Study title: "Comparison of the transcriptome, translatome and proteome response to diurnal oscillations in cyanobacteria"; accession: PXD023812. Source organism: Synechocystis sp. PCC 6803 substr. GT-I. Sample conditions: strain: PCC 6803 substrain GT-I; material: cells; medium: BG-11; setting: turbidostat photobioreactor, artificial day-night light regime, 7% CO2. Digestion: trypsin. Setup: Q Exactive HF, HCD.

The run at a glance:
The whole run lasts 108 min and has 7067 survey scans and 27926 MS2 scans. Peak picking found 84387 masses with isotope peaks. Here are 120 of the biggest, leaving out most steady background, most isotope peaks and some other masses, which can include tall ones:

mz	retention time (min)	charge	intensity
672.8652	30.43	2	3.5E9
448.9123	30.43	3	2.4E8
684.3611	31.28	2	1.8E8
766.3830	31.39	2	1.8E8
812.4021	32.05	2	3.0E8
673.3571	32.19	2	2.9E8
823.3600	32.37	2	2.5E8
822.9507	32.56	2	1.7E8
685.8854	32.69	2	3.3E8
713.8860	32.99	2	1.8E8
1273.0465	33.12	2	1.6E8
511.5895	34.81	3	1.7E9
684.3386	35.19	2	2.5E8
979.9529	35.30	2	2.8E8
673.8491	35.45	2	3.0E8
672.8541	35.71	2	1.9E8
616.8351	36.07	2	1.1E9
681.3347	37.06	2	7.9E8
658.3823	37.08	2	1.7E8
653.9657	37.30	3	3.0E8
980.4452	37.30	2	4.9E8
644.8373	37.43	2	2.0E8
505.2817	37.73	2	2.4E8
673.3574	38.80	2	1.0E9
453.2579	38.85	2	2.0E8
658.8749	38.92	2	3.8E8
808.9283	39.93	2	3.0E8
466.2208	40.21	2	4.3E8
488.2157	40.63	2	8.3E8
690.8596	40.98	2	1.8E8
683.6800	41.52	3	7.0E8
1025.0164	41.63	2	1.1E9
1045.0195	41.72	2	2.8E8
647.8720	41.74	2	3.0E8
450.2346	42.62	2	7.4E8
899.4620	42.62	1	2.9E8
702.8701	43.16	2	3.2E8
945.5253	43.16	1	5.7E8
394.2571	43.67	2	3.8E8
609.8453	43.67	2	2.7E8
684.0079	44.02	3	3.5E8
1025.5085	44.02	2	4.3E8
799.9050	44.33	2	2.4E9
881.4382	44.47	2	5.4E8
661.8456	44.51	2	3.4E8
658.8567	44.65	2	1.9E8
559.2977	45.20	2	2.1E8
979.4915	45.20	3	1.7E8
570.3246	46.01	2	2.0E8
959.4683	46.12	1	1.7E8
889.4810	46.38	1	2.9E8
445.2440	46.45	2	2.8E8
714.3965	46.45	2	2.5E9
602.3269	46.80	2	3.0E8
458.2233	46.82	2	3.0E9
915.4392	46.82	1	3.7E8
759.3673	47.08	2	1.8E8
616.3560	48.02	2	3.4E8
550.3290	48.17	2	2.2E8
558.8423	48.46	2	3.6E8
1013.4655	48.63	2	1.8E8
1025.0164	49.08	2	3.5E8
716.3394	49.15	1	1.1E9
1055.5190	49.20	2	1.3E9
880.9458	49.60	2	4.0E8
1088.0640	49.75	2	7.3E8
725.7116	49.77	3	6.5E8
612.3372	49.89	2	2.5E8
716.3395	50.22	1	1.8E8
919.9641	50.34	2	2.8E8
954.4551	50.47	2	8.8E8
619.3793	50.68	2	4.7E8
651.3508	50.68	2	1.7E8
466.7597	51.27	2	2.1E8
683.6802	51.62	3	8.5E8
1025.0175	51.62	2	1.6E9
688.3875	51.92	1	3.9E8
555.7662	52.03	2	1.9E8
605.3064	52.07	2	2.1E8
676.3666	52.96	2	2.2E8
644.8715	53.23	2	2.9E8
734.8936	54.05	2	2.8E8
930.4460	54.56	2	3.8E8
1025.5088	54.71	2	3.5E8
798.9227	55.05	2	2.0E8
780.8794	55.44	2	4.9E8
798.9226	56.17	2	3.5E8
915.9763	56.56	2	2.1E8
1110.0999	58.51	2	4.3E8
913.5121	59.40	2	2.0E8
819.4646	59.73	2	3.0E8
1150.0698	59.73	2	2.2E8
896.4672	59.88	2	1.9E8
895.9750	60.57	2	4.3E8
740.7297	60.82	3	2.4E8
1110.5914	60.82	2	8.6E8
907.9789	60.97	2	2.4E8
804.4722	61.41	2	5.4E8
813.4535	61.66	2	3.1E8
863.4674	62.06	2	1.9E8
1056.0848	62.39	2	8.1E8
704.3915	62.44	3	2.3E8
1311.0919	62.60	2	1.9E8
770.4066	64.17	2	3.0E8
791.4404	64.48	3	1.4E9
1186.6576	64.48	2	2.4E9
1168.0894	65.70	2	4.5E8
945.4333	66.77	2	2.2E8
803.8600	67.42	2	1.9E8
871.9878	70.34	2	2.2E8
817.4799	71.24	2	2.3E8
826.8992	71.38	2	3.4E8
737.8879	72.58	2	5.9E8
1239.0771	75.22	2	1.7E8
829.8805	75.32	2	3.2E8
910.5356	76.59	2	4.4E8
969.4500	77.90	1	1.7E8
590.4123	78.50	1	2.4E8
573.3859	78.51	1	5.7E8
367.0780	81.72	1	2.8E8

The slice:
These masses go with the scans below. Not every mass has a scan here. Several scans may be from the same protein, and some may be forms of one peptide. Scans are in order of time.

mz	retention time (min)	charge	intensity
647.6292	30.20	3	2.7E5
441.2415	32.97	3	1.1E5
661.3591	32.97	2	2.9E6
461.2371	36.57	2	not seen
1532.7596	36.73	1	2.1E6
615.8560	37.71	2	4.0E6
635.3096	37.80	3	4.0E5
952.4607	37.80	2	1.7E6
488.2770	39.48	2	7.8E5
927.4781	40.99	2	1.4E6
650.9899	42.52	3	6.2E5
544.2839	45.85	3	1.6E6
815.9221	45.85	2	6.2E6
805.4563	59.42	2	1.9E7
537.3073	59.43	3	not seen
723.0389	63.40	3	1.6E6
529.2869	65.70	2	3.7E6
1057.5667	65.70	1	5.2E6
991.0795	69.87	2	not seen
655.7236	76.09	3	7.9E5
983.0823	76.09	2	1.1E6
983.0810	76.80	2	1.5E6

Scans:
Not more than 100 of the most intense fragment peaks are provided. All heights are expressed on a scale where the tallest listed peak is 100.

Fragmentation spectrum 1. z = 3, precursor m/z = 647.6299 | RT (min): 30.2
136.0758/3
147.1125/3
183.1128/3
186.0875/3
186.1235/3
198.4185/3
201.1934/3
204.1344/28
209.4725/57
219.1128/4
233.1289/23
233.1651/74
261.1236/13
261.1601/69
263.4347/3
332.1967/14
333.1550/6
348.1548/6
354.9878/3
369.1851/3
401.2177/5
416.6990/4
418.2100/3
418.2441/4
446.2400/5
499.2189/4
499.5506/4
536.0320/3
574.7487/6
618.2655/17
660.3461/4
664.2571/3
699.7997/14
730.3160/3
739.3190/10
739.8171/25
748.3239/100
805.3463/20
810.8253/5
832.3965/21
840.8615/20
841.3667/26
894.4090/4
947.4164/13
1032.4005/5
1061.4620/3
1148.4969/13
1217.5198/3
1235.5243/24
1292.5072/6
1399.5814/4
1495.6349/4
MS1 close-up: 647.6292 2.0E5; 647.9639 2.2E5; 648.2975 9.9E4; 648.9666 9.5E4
Fragment assignments: {"147.1125": "y1", "204.1344": "y2", "660.3461": "y6", "832.3965": "y8", "416.6990": "y8++", "947.4164": "y9", "1061.4620": "y10", "1148.4969": "y11", "574.7487": "y11++", "1235.5243": "y12", "618.2655": "y12++", "699.7997": "y13++", "1495.6349": "y14", "748.3239": "y14++", "805.3463": "y15++", "840.8615": "y16++", "261.1601": "b2", "332.1967": "b3", "446.2400": "b4", "186.1235": "y2-H2O", "1217.5198": "y12-H2O", "739.3190": "y14-H2O++", "739.8171": "y14-NH3++", "233.1651": "a2", "418.2441": "a4", "186.0875": "int AN", "219.1128": "int FA", "233.1289": "int PY-CO", "261.1236": "int PY", "333.1550": "int FAN", "348.1548": "int PYS", "664.2571": "int PYSSNN[Deamidated]", "136.0758": "imm(Y)", "841.3667": "y16++ iso1"}
Likeliest peptide: LFANPYSSNN[Deamidated]GDRQGDGK - 0.99
Source protein: Probable RuBisCO transcriptional regulator (rbcR, P73123)

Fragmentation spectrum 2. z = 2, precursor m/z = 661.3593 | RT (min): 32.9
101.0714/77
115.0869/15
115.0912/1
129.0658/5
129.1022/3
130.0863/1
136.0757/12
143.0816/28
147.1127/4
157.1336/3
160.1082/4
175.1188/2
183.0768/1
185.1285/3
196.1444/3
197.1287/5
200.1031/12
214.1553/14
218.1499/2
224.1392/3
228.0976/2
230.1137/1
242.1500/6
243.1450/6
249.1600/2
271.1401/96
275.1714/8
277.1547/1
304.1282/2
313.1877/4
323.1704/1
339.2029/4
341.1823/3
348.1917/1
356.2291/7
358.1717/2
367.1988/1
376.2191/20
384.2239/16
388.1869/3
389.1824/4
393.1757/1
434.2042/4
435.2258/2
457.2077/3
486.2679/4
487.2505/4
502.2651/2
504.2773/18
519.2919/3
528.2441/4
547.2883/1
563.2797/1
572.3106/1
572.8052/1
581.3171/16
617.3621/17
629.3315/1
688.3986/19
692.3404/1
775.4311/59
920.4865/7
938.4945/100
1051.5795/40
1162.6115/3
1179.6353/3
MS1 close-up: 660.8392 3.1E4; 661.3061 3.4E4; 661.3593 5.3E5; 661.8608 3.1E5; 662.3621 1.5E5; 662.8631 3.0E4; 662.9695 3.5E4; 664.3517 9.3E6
Fragment assignments: {"147.1127": "y1", "218.1499": "y2", "275.1714": "y3", "376.2191": "y4", "504.2773": "y5", "617.3621": "y6", "688.3986": "y7", "775.4311": "y8", "938.4945": "y9", "1051.5795": "y10", "1179.6353": "y11", "143.0816": "b2", "271.1401": "b3", "384.2239": "b4", "547.2883": "b5", "129.1022": "y1-H2O", "130.0863": "y1-NH3", "486.2679": "y5-H2O", "487.2505": "y5-NH3", "920.4865": "y9-H2O", "1162.6115": "y11-NH3", "581.3171": "y11-H2O++", "367.1988": "b4-NH3", "115.0869": "a2", "243.1450": "a3", "356.2291": "a4", "519.2919": "a5", "129.0658": "int GA", "157.1336": "int AI-CO", "185.1285": "int AI", "200.1031": "int AQ", "214.1553": "int QI-CO", "230.1137": "int QT", "242.1500": "int QI", "249.1600": "int IY-CO", "277.1547": "int IY", "313.1877": "int AQI", "358.1717": "int QTGA", "435.2258": "int IYSA", "101.0714": "imm(Q)", "136.0757": "imm(Y)"}
Likeliest peptide: AAQIYSAIQTGAK - 0.99
Source protein: Twitching motility protein (pilT, P74463)

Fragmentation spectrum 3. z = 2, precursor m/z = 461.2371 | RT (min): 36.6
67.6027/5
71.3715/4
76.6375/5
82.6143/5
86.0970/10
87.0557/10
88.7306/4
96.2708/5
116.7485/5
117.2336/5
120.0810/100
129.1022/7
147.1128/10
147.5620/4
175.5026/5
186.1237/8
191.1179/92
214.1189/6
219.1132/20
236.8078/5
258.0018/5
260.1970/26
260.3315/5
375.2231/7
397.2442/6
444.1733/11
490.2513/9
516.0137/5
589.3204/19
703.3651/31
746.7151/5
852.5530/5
Fragment assignments: {"147.1128": "y1", "260.1970": "y2", "375.2231": "y3", "490.2513": "y4", "589.3204": "y5", "703.3651": "y6", "219.1132": "b2", "129.1022": "y1-H2O", "191.1179": "a2", "186.1237": "int NV-CO", "214.1189": "int NV", "444.1733": "int NVDD", "86.0970": "imm(L/I)", "87.0557": "imm(N)", "120.0810": "imm(F)"}
Likeliest peptide: AFNVDDLK - 0.99
Source protein: Glutamyl-tRNA reductase (hemA, P28463)

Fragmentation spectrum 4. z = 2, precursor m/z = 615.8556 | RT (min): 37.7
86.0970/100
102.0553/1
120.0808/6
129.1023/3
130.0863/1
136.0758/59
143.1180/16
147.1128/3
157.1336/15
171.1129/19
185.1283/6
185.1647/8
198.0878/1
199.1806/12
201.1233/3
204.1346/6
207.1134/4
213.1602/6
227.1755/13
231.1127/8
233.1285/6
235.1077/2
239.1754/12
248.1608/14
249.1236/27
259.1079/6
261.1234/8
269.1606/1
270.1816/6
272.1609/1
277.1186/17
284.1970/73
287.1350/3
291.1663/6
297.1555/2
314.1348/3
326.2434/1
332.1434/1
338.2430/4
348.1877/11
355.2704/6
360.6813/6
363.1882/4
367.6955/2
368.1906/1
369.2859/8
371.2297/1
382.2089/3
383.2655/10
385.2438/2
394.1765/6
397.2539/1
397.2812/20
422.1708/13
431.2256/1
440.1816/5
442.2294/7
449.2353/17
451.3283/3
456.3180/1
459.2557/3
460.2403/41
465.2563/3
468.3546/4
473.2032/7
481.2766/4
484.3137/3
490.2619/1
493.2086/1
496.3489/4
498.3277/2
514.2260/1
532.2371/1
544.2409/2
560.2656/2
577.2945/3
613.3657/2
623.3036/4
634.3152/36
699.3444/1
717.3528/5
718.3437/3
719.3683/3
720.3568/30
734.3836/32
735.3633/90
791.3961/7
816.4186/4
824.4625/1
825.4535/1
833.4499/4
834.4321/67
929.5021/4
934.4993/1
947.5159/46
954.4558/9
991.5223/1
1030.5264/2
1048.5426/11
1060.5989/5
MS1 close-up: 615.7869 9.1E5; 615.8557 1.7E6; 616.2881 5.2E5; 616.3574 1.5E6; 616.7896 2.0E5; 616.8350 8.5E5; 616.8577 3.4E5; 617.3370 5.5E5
Fragment assignments: {"147.1128": "y1", "204.1346": "y2", "291.1663": "y3", "348.1877": "y4", "449.2353": "y5", "577.2945": "y6", "634.3152": "y7", "735.3633": "y8", "834.4321": "y9", "947.5159": "y10", "1060.5989": "y11", "171.1129": "b2", "284.1970": "b3", "397.2812": "b4", "496.3489": "b5", "129.1023": "y1-H2O", "130.0863": "y1-NH3", "431.2256": "y5-H2O", "560.2656": "y6-NH3", "717.3528": "y8-H2O", "718.3437": "y8-NH3", "816.4186": "y9-H2O", "929.5021": "y10-H2O", "465.2563": "y10-H2O++", "143.1180": "a2", "369.2859": "a4", "468.3546": "a5", "185.1647": "int LV-CO", "199.1806": "int LI-CO", "201.1233": "int VT", "213.1602": "int LV", "227.1755": "int LI", "287.1350": "int TGQ", "326.2434": "int ILV", "371.2297": "int LVTG", "86.0970": "imm(L/I)"}
Likeliest peptide: GLILVTGQTGSGK - 0.99
Source protein: Twitching motility protein (pilT, P74463)
Probable co-eluting peptide: ALGGTVPFGQASK (2+, m/z 616.84): b2 185.1283, y5 490.2619, y7 734.3836, y8 833.4499, y9 934.4993, y10 991.5223, y11 1048.5426

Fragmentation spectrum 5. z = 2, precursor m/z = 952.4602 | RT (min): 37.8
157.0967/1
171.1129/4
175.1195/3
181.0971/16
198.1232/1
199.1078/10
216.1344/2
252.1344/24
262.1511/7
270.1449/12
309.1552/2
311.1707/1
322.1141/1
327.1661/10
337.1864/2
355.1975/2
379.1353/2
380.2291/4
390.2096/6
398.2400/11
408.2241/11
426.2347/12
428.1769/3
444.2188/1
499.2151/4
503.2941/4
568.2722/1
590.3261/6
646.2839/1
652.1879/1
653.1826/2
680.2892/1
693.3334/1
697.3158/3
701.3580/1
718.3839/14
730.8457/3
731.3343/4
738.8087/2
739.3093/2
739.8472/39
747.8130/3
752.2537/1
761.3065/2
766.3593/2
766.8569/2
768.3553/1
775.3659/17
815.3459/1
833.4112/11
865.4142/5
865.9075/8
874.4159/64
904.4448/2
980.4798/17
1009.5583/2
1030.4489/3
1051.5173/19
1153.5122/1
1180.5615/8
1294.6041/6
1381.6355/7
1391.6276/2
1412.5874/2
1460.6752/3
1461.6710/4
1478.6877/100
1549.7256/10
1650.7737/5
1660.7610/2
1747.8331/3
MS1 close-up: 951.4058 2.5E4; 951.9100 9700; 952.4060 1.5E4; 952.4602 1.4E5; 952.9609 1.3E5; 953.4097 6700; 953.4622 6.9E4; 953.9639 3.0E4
Fragment assignments: {"175.1195": "y1", "262.1511": "y2", "390.2096": "y3", "503.2941": "y4", "590.3261": "y5", "718.3839": "y6", "833.4112": "y7", "980.4798": "y8", "1051.5173": "y9", "1180.5615": "y10", "1294.6041": "y11", "1381.6355": "y12", "1478.6877": "y13", "739.8472": "y13++", "1549.7256": "y14", "775.3659": "y14++", "1650.7737": "y15", "1747.8331": "y16", "874.4159": "y16++", "157.0967": "b2", "355.1975": "b4", "426.2347": "b5", "701.3580": "y6-NH3", "1460.6752": "y13-H2O", "1461.6710": "y13-NH3", "730.8457": "y13-H2O++", "731.3343": "y13-NH3++", "766.3593": "y14-H2O++", "766.8569": "y14-NH3++", "865.4142": "y16-H2O++", "865.9075": "y16-NH3++", "337.1864": "b4-H2O", "408.2241": "b5-H2O", "398.2400": "a5", "171.1129": "int PT-CO", "181.0971": "int PT-H2O", "199.1078": "int PT", "252.1344": "int PTA-H2O", "270.1449": "int PTA", "428.1769": "int PSNE", "499.2151": "int PSNEA", "568.2722": "int PTAPSN", "646.2839": "int PSNEAF"}
Likeliest peptide: GVPTAPSNEAFDQSLQSR - 0.99
Source protein: Slr0065 protein (slr0065, Q55157)

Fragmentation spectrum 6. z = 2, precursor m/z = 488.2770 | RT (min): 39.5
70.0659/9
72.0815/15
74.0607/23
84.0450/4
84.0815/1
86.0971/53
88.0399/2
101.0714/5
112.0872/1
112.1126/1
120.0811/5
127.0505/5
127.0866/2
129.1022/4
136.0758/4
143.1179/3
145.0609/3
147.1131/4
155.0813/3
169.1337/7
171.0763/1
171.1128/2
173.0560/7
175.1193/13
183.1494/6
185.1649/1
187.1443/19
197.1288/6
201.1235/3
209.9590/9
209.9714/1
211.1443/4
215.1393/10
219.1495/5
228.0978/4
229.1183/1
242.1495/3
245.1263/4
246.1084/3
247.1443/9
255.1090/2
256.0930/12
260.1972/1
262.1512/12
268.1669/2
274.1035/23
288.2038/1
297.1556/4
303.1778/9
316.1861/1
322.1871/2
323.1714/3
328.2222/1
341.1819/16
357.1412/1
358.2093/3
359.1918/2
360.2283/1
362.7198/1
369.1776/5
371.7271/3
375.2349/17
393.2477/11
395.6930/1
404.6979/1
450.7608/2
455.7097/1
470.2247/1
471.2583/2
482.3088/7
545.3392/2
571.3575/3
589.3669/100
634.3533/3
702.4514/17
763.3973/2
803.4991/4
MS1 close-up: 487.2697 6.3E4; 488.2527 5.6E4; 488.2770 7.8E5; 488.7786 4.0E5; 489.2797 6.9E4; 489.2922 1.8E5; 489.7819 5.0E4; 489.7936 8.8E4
Fragment assignments: {"175.1193": "y1", "262.1512": "y2", "375.2349": "y3", "589.3669": "y5", "702.4514": "y6", "803.4991": "y7", "173.0560": "b2", "274.1035": "b3", "245.1263": "y2-NH3", "358.2093": "y3-NH3", "571.3575": "y5-H2O", "393.2477": "y7-H2O++", "450.7608": "y8-H2O++", "256.0930": "b3-H2O", "369.1776": "b4-H2O", "470.2247": "b5-H2O", "145.0609": "a2", "246.1084": "a3", "187.1443": "int TI-CO", "197.1288": "int TI-H2O", "201.1235": "int LS", "215.1393": "int TI", "316.1861": "int TIT", "328.2222": "int ITL", "74.0607": "imm(T)", "86.0971": "imm(L/I)", "88.0399": "imm(D)", "112.0872": "imm(R-NH3)"}
Likeliest peptide: GDTITLLSR - 0.99
Source protein: Methionine aminopeptidase A (slr0918, P53579)

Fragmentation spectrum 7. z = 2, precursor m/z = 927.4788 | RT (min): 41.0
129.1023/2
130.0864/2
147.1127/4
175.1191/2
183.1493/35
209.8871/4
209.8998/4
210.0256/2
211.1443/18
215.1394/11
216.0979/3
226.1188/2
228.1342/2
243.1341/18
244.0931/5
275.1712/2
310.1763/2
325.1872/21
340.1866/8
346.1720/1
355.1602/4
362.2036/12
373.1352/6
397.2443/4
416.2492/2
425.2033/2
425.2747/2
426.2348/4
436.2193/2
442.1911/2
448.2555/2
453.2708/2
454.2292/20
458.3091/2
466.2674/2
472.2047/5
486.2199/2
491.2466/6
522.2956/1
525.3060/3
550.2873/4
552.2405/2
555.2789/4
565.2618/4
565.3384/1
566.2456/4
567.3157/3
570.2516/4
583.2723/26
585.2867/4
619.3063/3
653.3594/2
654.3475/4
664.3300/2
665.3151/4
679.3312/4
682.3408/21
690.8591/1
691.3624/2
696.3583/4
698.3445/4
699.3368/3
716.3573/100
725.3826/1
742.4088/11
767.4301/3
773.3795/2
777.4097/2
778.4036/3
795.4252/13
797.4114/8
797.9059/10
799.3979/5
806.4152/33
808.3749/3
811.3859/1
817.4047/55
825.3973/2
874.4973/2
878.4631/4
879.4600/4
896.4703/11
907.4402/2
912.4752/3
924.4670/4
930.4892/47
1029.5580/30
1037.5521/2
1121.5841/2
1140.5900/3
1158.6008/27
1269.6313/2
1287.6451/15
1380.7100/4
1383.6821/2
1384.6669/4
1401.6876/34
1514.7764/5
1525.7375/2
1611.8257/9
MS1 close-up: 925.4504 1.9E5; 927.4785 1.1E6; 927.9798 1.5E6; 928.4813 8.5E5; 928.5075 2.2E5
Fragment assignments: {"147.1127": "y1", "275.1712": "y2", "362.2036": "y3", "491.2466": "y4", "619.3063": "y5", "716.3573": "y6", "817.4047": "y7", "930.4892": "y8", "1029.5580": "y9", "1158.6008": "y10", "1287.6451": "y11", "1401.6876": "y12", "1514.7764": "y13", "1611.8257": "y14", "806.4152": "y14++", "243.1341": "b2", "340.1866": "b3", "453.2708": "b4", "567.3157": "b5", "696.3583": "b6", "825.3973": "b7", "924.4670": "b8", "1037.5521": "b9", "129.1023": "y1-H2O", "130.0864": "y1-NH3", "698.3445": "y6-H2O", "699.3368": "y6-NH3", "799.3979": "y7-H2O", "912.4752": "y8-H2O", "1140.5900": "y10-H2O", "1269.6313": "y11-H2O", "1383.6821": "y12-H2O", "1384.6669": "y12-NH3", "797.4114": "y14-H2O++", "797.9059": "y14-NH3++", "550.2873": "b5-NH3", "679.3312": "b6-NH3", "808.3749": "b7-NH3", "907.4402": "b8-NH3", "215.1394": "a2", "425.2747": "a4", "896.4703": "a8", "183.1493": "int PI-CO", "211.1443": "int PI", "216.0979": "int SQ", "226.1188": "int PQ", "228.1342": "int IN", "244.0931": "int NE", "325.1872": "int PIN", "355.1602": "int PQE", "373.1352": "int NEE", "442.1911": "int PQES", "454.2292": "int EPIN", "472.2047": "int NEEV", "486.2199": "int INEE", "570.2516": "int PQESQ", "583.2723": "int PINEE", "682.3408": "int PINEEV"}
Likeliest peptide: LEPINEEVLTPQESQK - 0.99
Source protein: Twitching motility protein (pilT, P74463)

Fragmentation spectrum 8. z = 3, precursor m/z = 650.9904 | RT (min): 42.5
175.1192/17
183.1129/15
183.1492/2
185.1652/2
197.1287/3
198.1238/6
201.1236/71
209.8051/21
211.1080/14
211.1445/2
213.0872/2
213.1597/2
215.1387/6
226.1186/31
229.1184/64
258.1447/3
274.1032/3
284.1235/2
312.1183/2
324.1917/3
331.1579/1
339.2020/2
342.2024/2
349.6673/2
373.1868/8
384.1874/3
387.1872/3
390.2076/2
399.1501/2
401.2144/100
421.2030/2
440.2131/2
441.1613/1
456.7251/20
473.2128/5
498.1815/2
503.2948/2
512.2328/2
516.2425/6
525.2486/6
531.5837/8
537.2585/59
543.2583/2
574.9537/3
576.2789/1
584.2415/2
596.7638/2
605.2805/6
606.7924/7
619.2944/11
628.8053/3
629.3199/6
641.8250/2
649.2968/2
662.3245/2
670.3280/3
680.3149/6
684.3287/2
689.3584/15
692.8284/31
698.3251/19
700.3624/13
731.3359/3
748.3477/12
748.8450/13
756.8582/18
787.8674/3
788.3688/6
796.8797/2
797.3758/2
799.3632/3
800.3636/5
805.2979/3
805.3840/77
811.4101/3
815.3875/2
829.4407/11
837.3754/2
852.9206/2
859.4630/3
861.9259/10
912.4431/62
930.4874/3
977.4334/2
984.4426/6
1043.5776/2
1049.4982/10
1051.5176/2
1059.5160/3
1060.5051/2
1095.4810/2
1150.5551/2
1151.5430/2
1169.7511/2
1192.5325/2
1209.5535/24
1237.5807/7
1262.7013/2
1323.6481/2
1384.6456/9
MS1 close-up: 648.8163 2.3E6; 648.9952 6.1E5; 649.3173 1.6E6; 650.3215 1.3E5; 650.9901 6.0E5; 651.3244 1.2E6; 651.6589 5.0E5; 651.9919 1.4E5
Fragment assignments: {"175.1192": "y1", "401.2144": "y3", "516.2425": "y4", "629.3199": "y5", "700.3624": "y6", "815.3875": "y7", "912.4431": "y8", "456.7251": "y8++", "1049.4982": "y9", "525.2486": "y9++", "1150.5551": "y10", "1237.5807": "y11", "619.2944": "y11++", "1384.6456": "y12", "692.8284": "y12++", "756.8582": "y13++", "805.3840": "y14++", "537.2585": "y14+++", "861.9259": "y15++", "574.9537": "y15+++", "229.1184": "b2", "342.2024": "b3", "384.1874": "y3-NH3", "797.3758": "y7-H2O", "748.3477": "y13-NH3++", "852.9206": "y15-H2O++", "211.1080": "b2-H2O", "324.1917": "b3-H2O", "201.1236": "a2", "183.1492": "int LP-CO", "185.1652": "int VL-CO", "198.1238": "int PQ-CO", "211.1445": "int LP", "213.0872": "int PD", "213.1597": "int VL", "226.1186": "int PQ", "284.1235": "int PDA", "339.2020": "int LPQ", "373.1868": "int PQF", "473.2128": "int FSTH", "512.2328": "int PDALD", "698.3251": "int PQFSTH", "748.8450": "y13-NH3++ iso1"}
Likeliest peptide: EVLPQFSTHPDALDPER - 0.99
Source protein: Probable RuBisCO transcriptional regulator (rbcR, P73123)
Probable co-eluting peptide: TGVLTPVELESR (2+, m/z 650.86): b3 258.1447, y7 829.4407, y8 930.4874, y9 1043.5776

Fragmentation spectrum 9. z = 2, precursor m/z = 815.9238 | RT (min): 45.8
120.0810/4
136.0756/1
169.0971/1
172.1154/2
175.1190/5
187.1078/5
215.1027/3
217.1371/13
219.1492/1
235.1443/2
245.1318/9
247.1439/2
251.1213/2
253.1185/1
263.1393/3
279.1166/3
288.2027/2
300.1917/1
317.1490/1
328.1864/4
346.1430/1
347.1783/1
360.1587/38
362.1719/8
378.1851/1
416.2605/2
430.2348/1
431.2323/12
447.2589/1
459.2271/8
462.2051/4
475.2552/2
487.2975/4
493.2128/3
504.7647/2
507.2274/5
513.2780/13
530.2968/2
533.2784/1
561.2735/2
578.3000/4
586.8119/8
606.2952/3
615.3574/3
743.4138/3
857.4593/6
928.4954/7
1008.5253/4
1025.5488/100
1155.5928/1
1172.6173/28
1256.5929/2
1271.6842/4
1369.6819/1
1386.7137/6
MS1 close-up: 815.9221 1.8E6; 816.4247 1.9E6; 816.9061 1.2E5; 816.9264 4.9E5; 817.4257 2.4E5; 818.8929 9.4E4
Fragment assignments: {"175.1190": "y1", "288.2027": "y2", "416.2605": "y3", "487.2975": "y4", "615.3574": "y5", "743.4138": "y6", "857.4593": "y7", "928.4954": "y8", "1025.5488": "y9", "513.2780": "y9++", "1172.6173": "y10", "586.8119": "y10++", "1271.6842": "y11", "1386.7137": "y12", "245.1318": "b2", "360.1587": "b3", "459.2271": "b4", "606.2952": "b5", "1008.5253": "y9-NH3", "504.7647": "y9-NH3++", "1155.5928": "y10-NH3", "578.3000": "y10-NH3++", "1369.6819": "y12-NH3", "217.1371": "a2", "431.2323": "a4", "169.0971": "int PA", "187.1078": "int DV-CO", "215.1027": "int DV", "219.1492": "int VF-CO", "247.1439": "int VF", "328.1864": "int LDV", "362.1719": "int DVF", "475.2552": "int LDVF", "120.0810": "imm(F)"}
Likeliest peptide: MLDVFPANQQAQIR - 0.99
Source protein: Twitching motility protein (pilT, P74463)

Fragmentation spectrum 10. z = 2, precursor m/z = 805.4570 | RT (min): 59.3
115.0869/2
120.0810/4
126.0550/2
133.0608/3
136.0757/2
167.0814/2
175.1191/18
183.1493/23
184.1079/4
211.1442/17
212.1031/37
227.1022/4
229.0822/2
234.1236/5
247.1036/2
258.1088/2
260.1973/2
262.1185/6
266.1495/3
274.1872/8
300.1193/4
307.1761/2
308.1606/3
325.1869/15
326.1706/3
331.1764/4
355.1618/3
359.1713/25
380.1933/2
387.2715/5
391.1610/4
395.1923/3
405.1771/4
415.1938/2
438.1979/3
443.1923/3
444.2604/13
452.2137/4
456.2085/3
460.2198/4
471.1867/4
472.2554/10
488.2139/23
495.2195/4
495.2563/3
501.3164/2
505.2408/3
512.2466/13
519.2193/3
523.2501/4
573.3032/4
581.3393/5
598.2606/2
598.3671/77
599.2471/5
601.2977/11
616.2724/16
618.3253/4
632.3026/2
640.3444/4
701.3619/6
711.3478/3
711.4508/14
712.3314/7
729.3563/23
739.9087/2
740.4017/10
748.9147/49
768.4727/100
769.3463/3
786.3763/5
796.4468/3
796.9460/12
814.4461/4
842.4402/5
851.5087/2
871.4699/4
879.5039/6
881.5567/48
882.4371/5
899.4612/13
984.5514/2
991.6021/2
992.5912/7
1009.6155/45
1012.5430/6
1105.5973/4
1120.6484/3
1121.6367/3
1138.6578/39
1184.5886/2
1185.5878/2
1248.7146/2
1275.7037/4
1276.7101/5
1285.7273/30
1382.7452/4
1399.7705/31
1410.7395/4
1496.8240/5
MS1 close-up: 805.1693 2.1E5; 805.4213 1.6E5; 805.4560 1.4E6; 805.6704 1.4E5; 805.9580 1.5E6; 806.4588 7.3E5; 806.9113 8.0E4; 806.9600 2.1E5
Fragment assignments: {"175.1191": "y1", "274.1872": "y2", "387.2715": "y3", "501.3164": "y4", "598.3671": "y5", "711.4508": "y6", "768.4727": "y7", "881.5567": "y8", "1009.6155": "y9", "1138.6578": "y10", "1285.7273": "y11", "1399.7705": "y12", "1496.8240": "y13", "748.9147": "y13++", "211.1442": "b2", "325.1869": "b3", "472.2554": "b4", "601.2977": "b5", "729.3563": "b6", "842.4402": "b7", "899.4612": "b8", "1012.5430": "b9", "581.3393": "y5-NH3", "992.5912": "y9-NH3", "1120.6484": "y10-H2O", "1121.6367": "y10-NH3", "1382.7452": "y12-NH3", "739.9087": "y13-H2O++", "740.4017": "y13-NH3++", "307.1761": "b3-H2O", "308.1606": "b3-NH3", "711.3478": "b6-H2O", "712.3314": "b6-NH3", "882.4371": "b8-NH3", "183.1493": "a2", "444.2604": "a4", "573.3032": "a5", "701.3619": "a6", "814.4461": "a7", "871.4699": "a8", "984.5514": "a9", "796.4468": "precursor-H2O++", "796.9460": "precursor-NH3++", "184.1079": "int PN-CO", "212.1031": "int PN", "234.1236": "int NF-CO", "258.1088": "int EQ", "262.1185": "int NF", "359.1713": "int PNF", "391.1610": "int NFE", "405.1771": "int FEQ", "488.2139": "int PNFE", "519.2193": "int NFEQ", "616.2724": "int PNFEQ", "120.0810": "imm(F)"}
Likeliest peptide: IPNFEQLGLPNIVR - 0.99
Source protein: Twitching motility protein (pilT, P74463)

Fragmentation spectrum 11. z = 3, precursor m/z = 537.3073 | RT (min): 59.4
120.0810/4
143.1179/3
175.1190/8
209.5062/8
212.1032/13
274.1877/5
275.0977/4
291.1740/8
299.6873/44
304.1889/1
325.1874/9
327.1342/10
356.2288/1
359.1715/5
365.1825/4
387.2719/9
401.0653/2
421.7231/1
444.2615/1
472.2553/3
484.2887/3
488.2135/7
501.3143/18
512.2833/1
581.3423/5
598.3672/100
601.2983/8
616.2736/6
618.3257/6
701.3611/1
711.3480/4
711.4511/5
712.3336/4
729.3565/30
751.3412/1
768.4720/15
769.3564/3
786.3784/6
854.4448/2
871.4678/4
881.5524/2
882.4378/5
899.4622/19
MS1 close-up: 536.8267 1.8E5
The same neutral mass as scan 10, in a different charge state and at about the same time. Recurring here: that scan's y1, y2, y3, y4, y5, y6, y7 and y8.
Fragment assignments: {"175.1190": "y1", "274.1877": "y2", "387.2719": "y3", "501.3143": "y4", "598.3672": "y5", "299.6873": "y5++", "711.4511": "y6", "356.2288": "y6++", "768.4720": "y7", "881.5524": "y8", "325.1874": "b3", "472.2553": "b4", "601.2983": "b5", "729.3565": "b6", "899.4622": "b8", "484.2887": "y4-NH3", "581.3423": "y5-NH3", "291.1740": "y5-NH3++", "711.3480": "b6-H2O", "712.3336": "b6-NH3", "882.4378": "b8-NH3", "444.2615": "a4", "701.3611": "a6", "871.4678": "a8", "212.1032": "int PN", "359.1715": "int PNF", "488.2135": "int PNFE", "616.2736": "int PNFEQ", "120.0810": "imm(F)"}
Likeliest peptide: IPNFEQLGLPNIVR - 0.99
Source protein: Twitching motility protein (pilT, P74463)

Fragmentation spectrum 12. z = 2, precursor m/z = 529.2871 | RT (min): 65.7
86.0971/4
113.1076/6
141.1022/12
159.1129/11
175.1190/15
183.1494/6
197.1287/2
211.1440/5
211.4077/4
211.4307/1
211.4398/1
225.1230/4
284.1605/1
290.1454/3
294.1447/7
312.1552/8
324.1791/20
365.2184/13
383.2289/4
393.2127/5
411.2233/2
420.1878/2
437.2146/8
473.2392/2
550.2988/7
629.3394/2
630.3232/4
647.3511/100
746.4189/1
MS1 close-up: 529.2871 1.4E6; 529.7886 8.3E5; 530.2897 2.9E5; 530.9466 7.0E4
Fragment assignments: {"175.1190": "y1", "290.1454": "y2", "437.2146": "y3", "550.2988": "y4", "647.3511": "y5", "324.1791": "y5++", "746.4189": "y6", "225.1230": "b2", "312.1552": "b3", "411.2233": "b4", "420.1878": "y3-NH3", "629.3394": "y5-H2O", "630.3232": "y5-NH3", "294.1447": "b3-H2O", "393.2127": "b4-H2O", "197.1287": "a2", "284.1605": "a3", "383.2289": "a4", "183.1494": "int PL-CO", "211.1440": "int PL", "473.2392": "int PLFD", "86.0971": "imm(L/I)"}
Likeliest peptide: [Gln->pyro-Glu]-QLSVPLFDR - 0.99
Source protein: Probable RuBisCO transcriptional regulator (rbcR, P73123)

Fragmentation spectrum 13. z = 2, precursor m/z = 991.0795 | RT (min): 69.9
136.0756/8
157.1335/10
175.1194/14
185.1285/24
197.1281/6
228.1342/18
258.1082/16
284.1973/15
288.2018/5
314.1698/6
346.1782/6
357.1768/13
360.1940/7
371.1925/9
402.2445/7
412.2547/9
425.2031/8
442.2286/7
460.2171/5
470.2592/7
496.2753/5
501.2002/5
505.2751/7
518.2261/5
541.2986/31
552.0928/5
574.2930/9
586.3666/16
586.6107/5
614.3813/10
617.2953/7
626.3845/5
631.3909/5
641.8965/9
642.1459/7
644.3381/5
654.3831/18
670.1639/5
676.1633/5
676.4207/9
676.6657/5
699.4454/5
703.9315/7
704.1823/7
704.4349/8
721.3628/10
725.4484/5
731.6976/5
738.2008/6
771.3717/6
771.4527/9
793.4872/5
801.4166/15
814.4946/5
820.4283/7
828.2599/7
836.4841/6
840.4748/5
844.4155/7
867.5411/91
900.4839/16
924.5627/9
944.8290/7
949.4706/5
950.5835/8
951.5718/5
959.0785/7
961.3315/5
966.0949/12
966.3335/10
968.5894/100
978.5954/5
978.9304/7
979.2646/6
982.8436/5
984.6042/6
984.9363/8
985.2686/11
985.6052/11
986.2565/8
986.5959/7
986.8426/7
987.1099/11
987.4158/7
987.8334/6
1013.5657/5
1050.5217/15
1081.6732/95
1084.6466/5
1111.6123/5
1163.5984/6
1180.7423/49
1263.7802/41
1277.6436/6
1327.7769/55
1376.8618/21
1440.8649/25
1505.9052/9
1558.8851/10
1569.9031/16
Fragment assignments: {"175.1194": "y1", "288.2018": "y2", "586.3666": "y5", "699.4454": "y6", "867.5411": "y8", "968.5894": "y9", "1081.6732": "y10", "1180.7423": "y11", "1327.7769": "y12", "1440.8649": "y13", "1569.9031": "y14", "185.1285": "b2", "284.1973": "b3", "412.2547": "b4", "541.2986": "b5", "654.3831": "b6", "801.4166": "b7", "900.4839": "b8", "1013.5657": "b9", "950.5835": "y9-H2O", "1263.7802": "y12-CH4SO", "1376.8618": "y13-CH4SO", "1505.9052": "y14-CH4SO", "840.4748": "y15-H2O++", "836.4841": "b8-CH4SO", "157.1335": "a2", "626.3845": "a6", "959.0785": "precursor-CH4SO++", "228.1342": "int VQ", "258.1082": "int QE", "357.1768": "int VQE", "360.1940": "int IM[Oxidation]V", "371.1925": "int QEI", "470.2592": "int LVQE", "518.2261": "int QEIM[Oxidation]"}
Likeliest peptide: ALVQEIM[Oxidation]VITPAIANLIR - 0.99
Source protein: Twitching motility protein (pilT, P74463)
Probable co-eluting peptide: IAEPYAQALIGLAQQQNLTEVFGDNLR (3+, m/z 991.52): b3 314.1698, y3 402.2445, y5 574.2930, y6 721.3628, y7 820.4283, b8 844.4155, y8 949.4706, y9 1050.5217, y10 1163.5984, y11 1277.6436

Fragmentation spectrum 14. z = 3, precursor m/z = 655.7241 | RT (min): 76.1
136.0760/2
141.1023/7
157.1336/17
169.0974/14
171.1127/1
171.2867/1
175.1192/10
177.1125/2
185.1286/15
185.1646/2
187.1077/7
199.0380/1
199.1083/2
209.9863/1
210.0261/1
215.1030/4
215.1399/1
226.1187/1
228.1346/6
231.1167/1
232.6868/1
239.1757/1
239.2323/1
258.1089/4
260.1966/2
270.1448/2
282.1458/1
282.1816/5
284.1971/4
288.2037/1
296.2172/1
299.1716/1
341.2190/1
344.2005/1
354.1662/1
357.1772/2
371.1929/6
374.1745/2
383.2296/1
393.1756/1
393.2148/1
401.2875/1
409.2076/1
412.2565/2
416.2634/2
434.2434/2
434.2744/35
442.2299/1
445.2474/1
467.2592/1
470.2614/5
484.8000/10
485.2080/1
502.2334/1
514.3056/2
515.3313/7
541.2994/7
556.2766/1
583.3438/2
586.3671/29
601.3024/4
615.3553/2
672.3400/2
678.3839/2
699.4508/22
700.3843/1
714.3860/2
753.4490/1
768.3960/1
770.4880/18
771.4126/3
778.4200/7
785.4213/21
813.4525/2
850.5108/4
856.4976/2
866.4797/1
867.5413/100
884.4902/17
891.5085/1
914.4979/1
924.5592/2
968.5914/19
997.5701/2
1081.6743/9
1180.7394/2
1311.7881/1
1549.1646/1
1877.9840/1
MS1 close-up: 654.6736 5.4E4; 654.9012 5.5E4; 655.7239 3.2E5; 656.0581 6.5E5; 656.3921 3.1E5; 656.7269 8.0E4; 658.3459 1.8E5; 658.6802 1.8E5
Compared with scan 13, this peptide measures about 15.99 Da lighter. The peaks in common include that scan's y1, y2, y5, y6, y8, y9, y10 and y11. Shifted by that mass: scan 13's b7 to 785.4213, b8 to 884.4902, b9 to 997.5701, y12 to 1311.7881.
Fragment assignments: {"175.1192": "y1", "288.2037": "y2", "401.2875": "y3", "515.3313": "y4", "586.3671": "y5", "699.4508": "y6", "770.4880": "y7", "867.5413": "y8", "434.2744": "y8++", "968.5914": "y9", "484.8000": "y9++", "1081.6743": "y10", "1180.7394": "y11", "1311.7881": "y12", "185.1286": "b2", "284.1971": "b3", "412.2565": "b4", "541.2994": "b5", "785.4213": "b7", "884.4902": "b8", "997.5701": "b9", "850.5108": "y8-NH3", "768.3960": "b7-NH3", "866.4797": "b8-H2O", "157.1336": "a2", "856.4976": "a8", "141.1023": "int PA-CO", "169.0974": "int PA", "171.1127": "int TP-CO", "199.1083": "int TP", "215.1399": "int IT", "228.1346": "int VQ", "231.1167": "int MV", "258.1089": "int QE", "270.1448": "int TPA", "282.1816": "int PAI", "299.1716": "int IAN", "341.2190": "int LVQ", "344.2005": "int IMV", "357.1772": "int VQE", "371.1929": "int QEI", "374.1745": "int EIM", "383.2296": "int ITPA", "445.2474": "int MVIT", "467.2592": "int PAIAN", "470.2614": "int LVQE", "502.2334": "int QEIM"}
Likeliest peptide: ALVQEIMVITPAIANLIR - 0.99
Source protein: Twitching motility protein (pilT, P74463)

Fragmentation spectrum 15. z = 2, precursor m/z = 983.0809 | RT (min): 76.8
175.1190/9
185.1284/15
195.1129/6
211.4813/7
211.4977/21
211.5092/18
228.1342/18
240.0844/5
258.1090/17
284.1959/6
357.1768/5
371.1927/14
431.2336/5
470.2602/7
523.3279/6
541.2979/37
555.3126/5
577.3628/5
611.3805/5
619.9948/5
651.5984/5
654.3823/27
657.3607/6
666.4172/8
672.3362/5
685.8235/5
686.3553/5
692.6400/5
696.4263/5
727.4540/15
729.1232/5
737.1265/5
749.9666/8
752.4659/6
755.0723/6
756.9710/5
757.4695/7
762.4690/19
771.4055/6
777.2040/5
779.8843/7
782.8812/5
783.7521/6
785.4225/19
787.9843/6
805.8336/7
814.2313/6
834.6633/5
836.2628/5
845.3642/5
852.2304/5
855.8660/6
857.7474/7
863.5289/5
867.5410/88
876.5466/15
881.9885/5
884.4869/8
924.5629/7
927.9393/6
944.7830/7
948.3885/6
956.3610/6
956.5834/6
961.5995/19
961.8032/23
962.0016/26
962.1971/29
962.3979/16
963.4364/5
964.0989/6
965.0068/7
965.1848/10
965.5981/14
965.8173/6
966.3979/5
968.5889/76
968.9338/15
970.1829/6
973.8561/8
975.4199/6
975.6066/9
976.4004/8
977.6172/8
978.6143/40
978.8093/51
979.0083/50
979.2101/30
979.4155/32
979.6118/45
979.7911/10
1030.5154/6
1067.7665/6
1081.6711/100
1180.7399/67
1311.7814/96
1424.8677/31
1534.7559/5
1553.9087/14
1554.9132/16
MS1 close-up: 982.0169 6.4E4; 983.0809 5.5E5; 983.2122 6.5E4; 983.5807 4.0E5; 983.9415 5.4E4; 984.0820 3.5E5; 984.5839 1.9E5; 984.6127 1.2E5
Same neutral mass as scan 14, at another charge. Recurring here: that scan's b7, b8, y1, y8, y9, y10, y11 and y12.
Fragment assignments: {"175.1190": "y1", "867.5410": "y8", "968.5889": "y9", "1081.6711": "y10", "1180.7399": "y11", "1311.7814": "y12", "1424.8677": "y13", "1553.9087": "y14", "185.1284": "b2", "284.1959": "b3", "541.2979": "b5", "654.3823": "b6", "785.4225": "b7", "884.4869": "b8", "357.1768": "int VQE", "371.1927": "int QEI", "470.2602": "int LVQE", "1554.9132": "y14 iso1"}
Likeliest peptide: ALVQEIMVITPAIANLIR - 0.99
Source protein: Twitching motility protein (pilT, P74463)

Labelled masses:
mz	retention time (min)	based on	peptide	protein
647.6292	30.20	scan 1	LFANPYSSNN[Deamidated]GDRQGDGK	rbcR
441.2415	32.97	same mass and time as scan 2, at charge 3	AAQIYSAIQTGAK	pilT
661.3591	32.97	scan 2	AAQIYSAIQTGAK	pilT
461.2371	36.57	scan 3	AFNVDDLK	hemA
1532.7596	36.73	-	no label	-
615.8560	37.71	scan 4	GLILVTGQTGSGK	pilT
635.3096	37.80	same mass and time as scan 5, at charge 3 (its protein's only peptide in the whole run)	GVPTAPSNEAFDQSLQSR	Slr0065 protein (Q55157) (rests on one peptide)
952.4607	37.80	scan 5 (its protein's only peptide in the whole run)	GVPTAPSNEAFDQSLQSR	Slr0065 protein (Q55157) (rests on one peptide)
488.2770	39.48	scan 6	GDTITLLSR	slr0918
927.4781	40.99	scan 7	LEPINEEVLTPQESQK	pilT
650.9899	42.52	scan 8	EVLPQFSTHPDALDPER	rbcR
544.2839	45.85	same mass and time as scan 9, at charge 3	MLDVFPANQQAQIR	pilT
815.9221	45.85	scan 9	MLDVFPANQQAQIR	pilT
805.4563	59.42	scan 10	IPNFEQLGLPNIVR	pilT
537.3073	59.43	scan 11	IPNFEQLGLPNIVR	pilT
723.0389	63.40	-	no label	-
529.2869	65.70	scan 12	[Gln->pyro-Glu]-QLSVPLFDR	rbcR
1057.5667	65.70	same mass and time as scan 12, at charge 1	[Gln->pyro-Glu]-QLSVPLFDR	rbcR
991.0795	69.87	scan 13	ALVQEIM[Oxidation]VITPAIANLIR	pilT
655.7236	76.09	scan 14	ALVQEIMVITPAIANLIR	pilT
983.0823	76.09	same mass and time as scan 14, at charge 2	ALVQEIMVITPAIANLIR	pilT
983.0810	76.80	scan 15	ALVQEIMVITPAIANLIR	pilT

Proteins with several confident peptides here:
- Scans 1, 8 and 12: 3 peptides of Probable RuBisCO transcriptional regulator (rbcR, P73123). These scans cover residues 47-55 and 299-333 of its 345 residues.
- Scans 2, 4, 7, 9, 10, 11, 13, 14 and 15: 6 peptides of Twitching motility protein (pilT, P74463). These scans cover residues 38-53, 107-120, 128-140, 244-257, 286-303 and 307-319 of its 369 residues.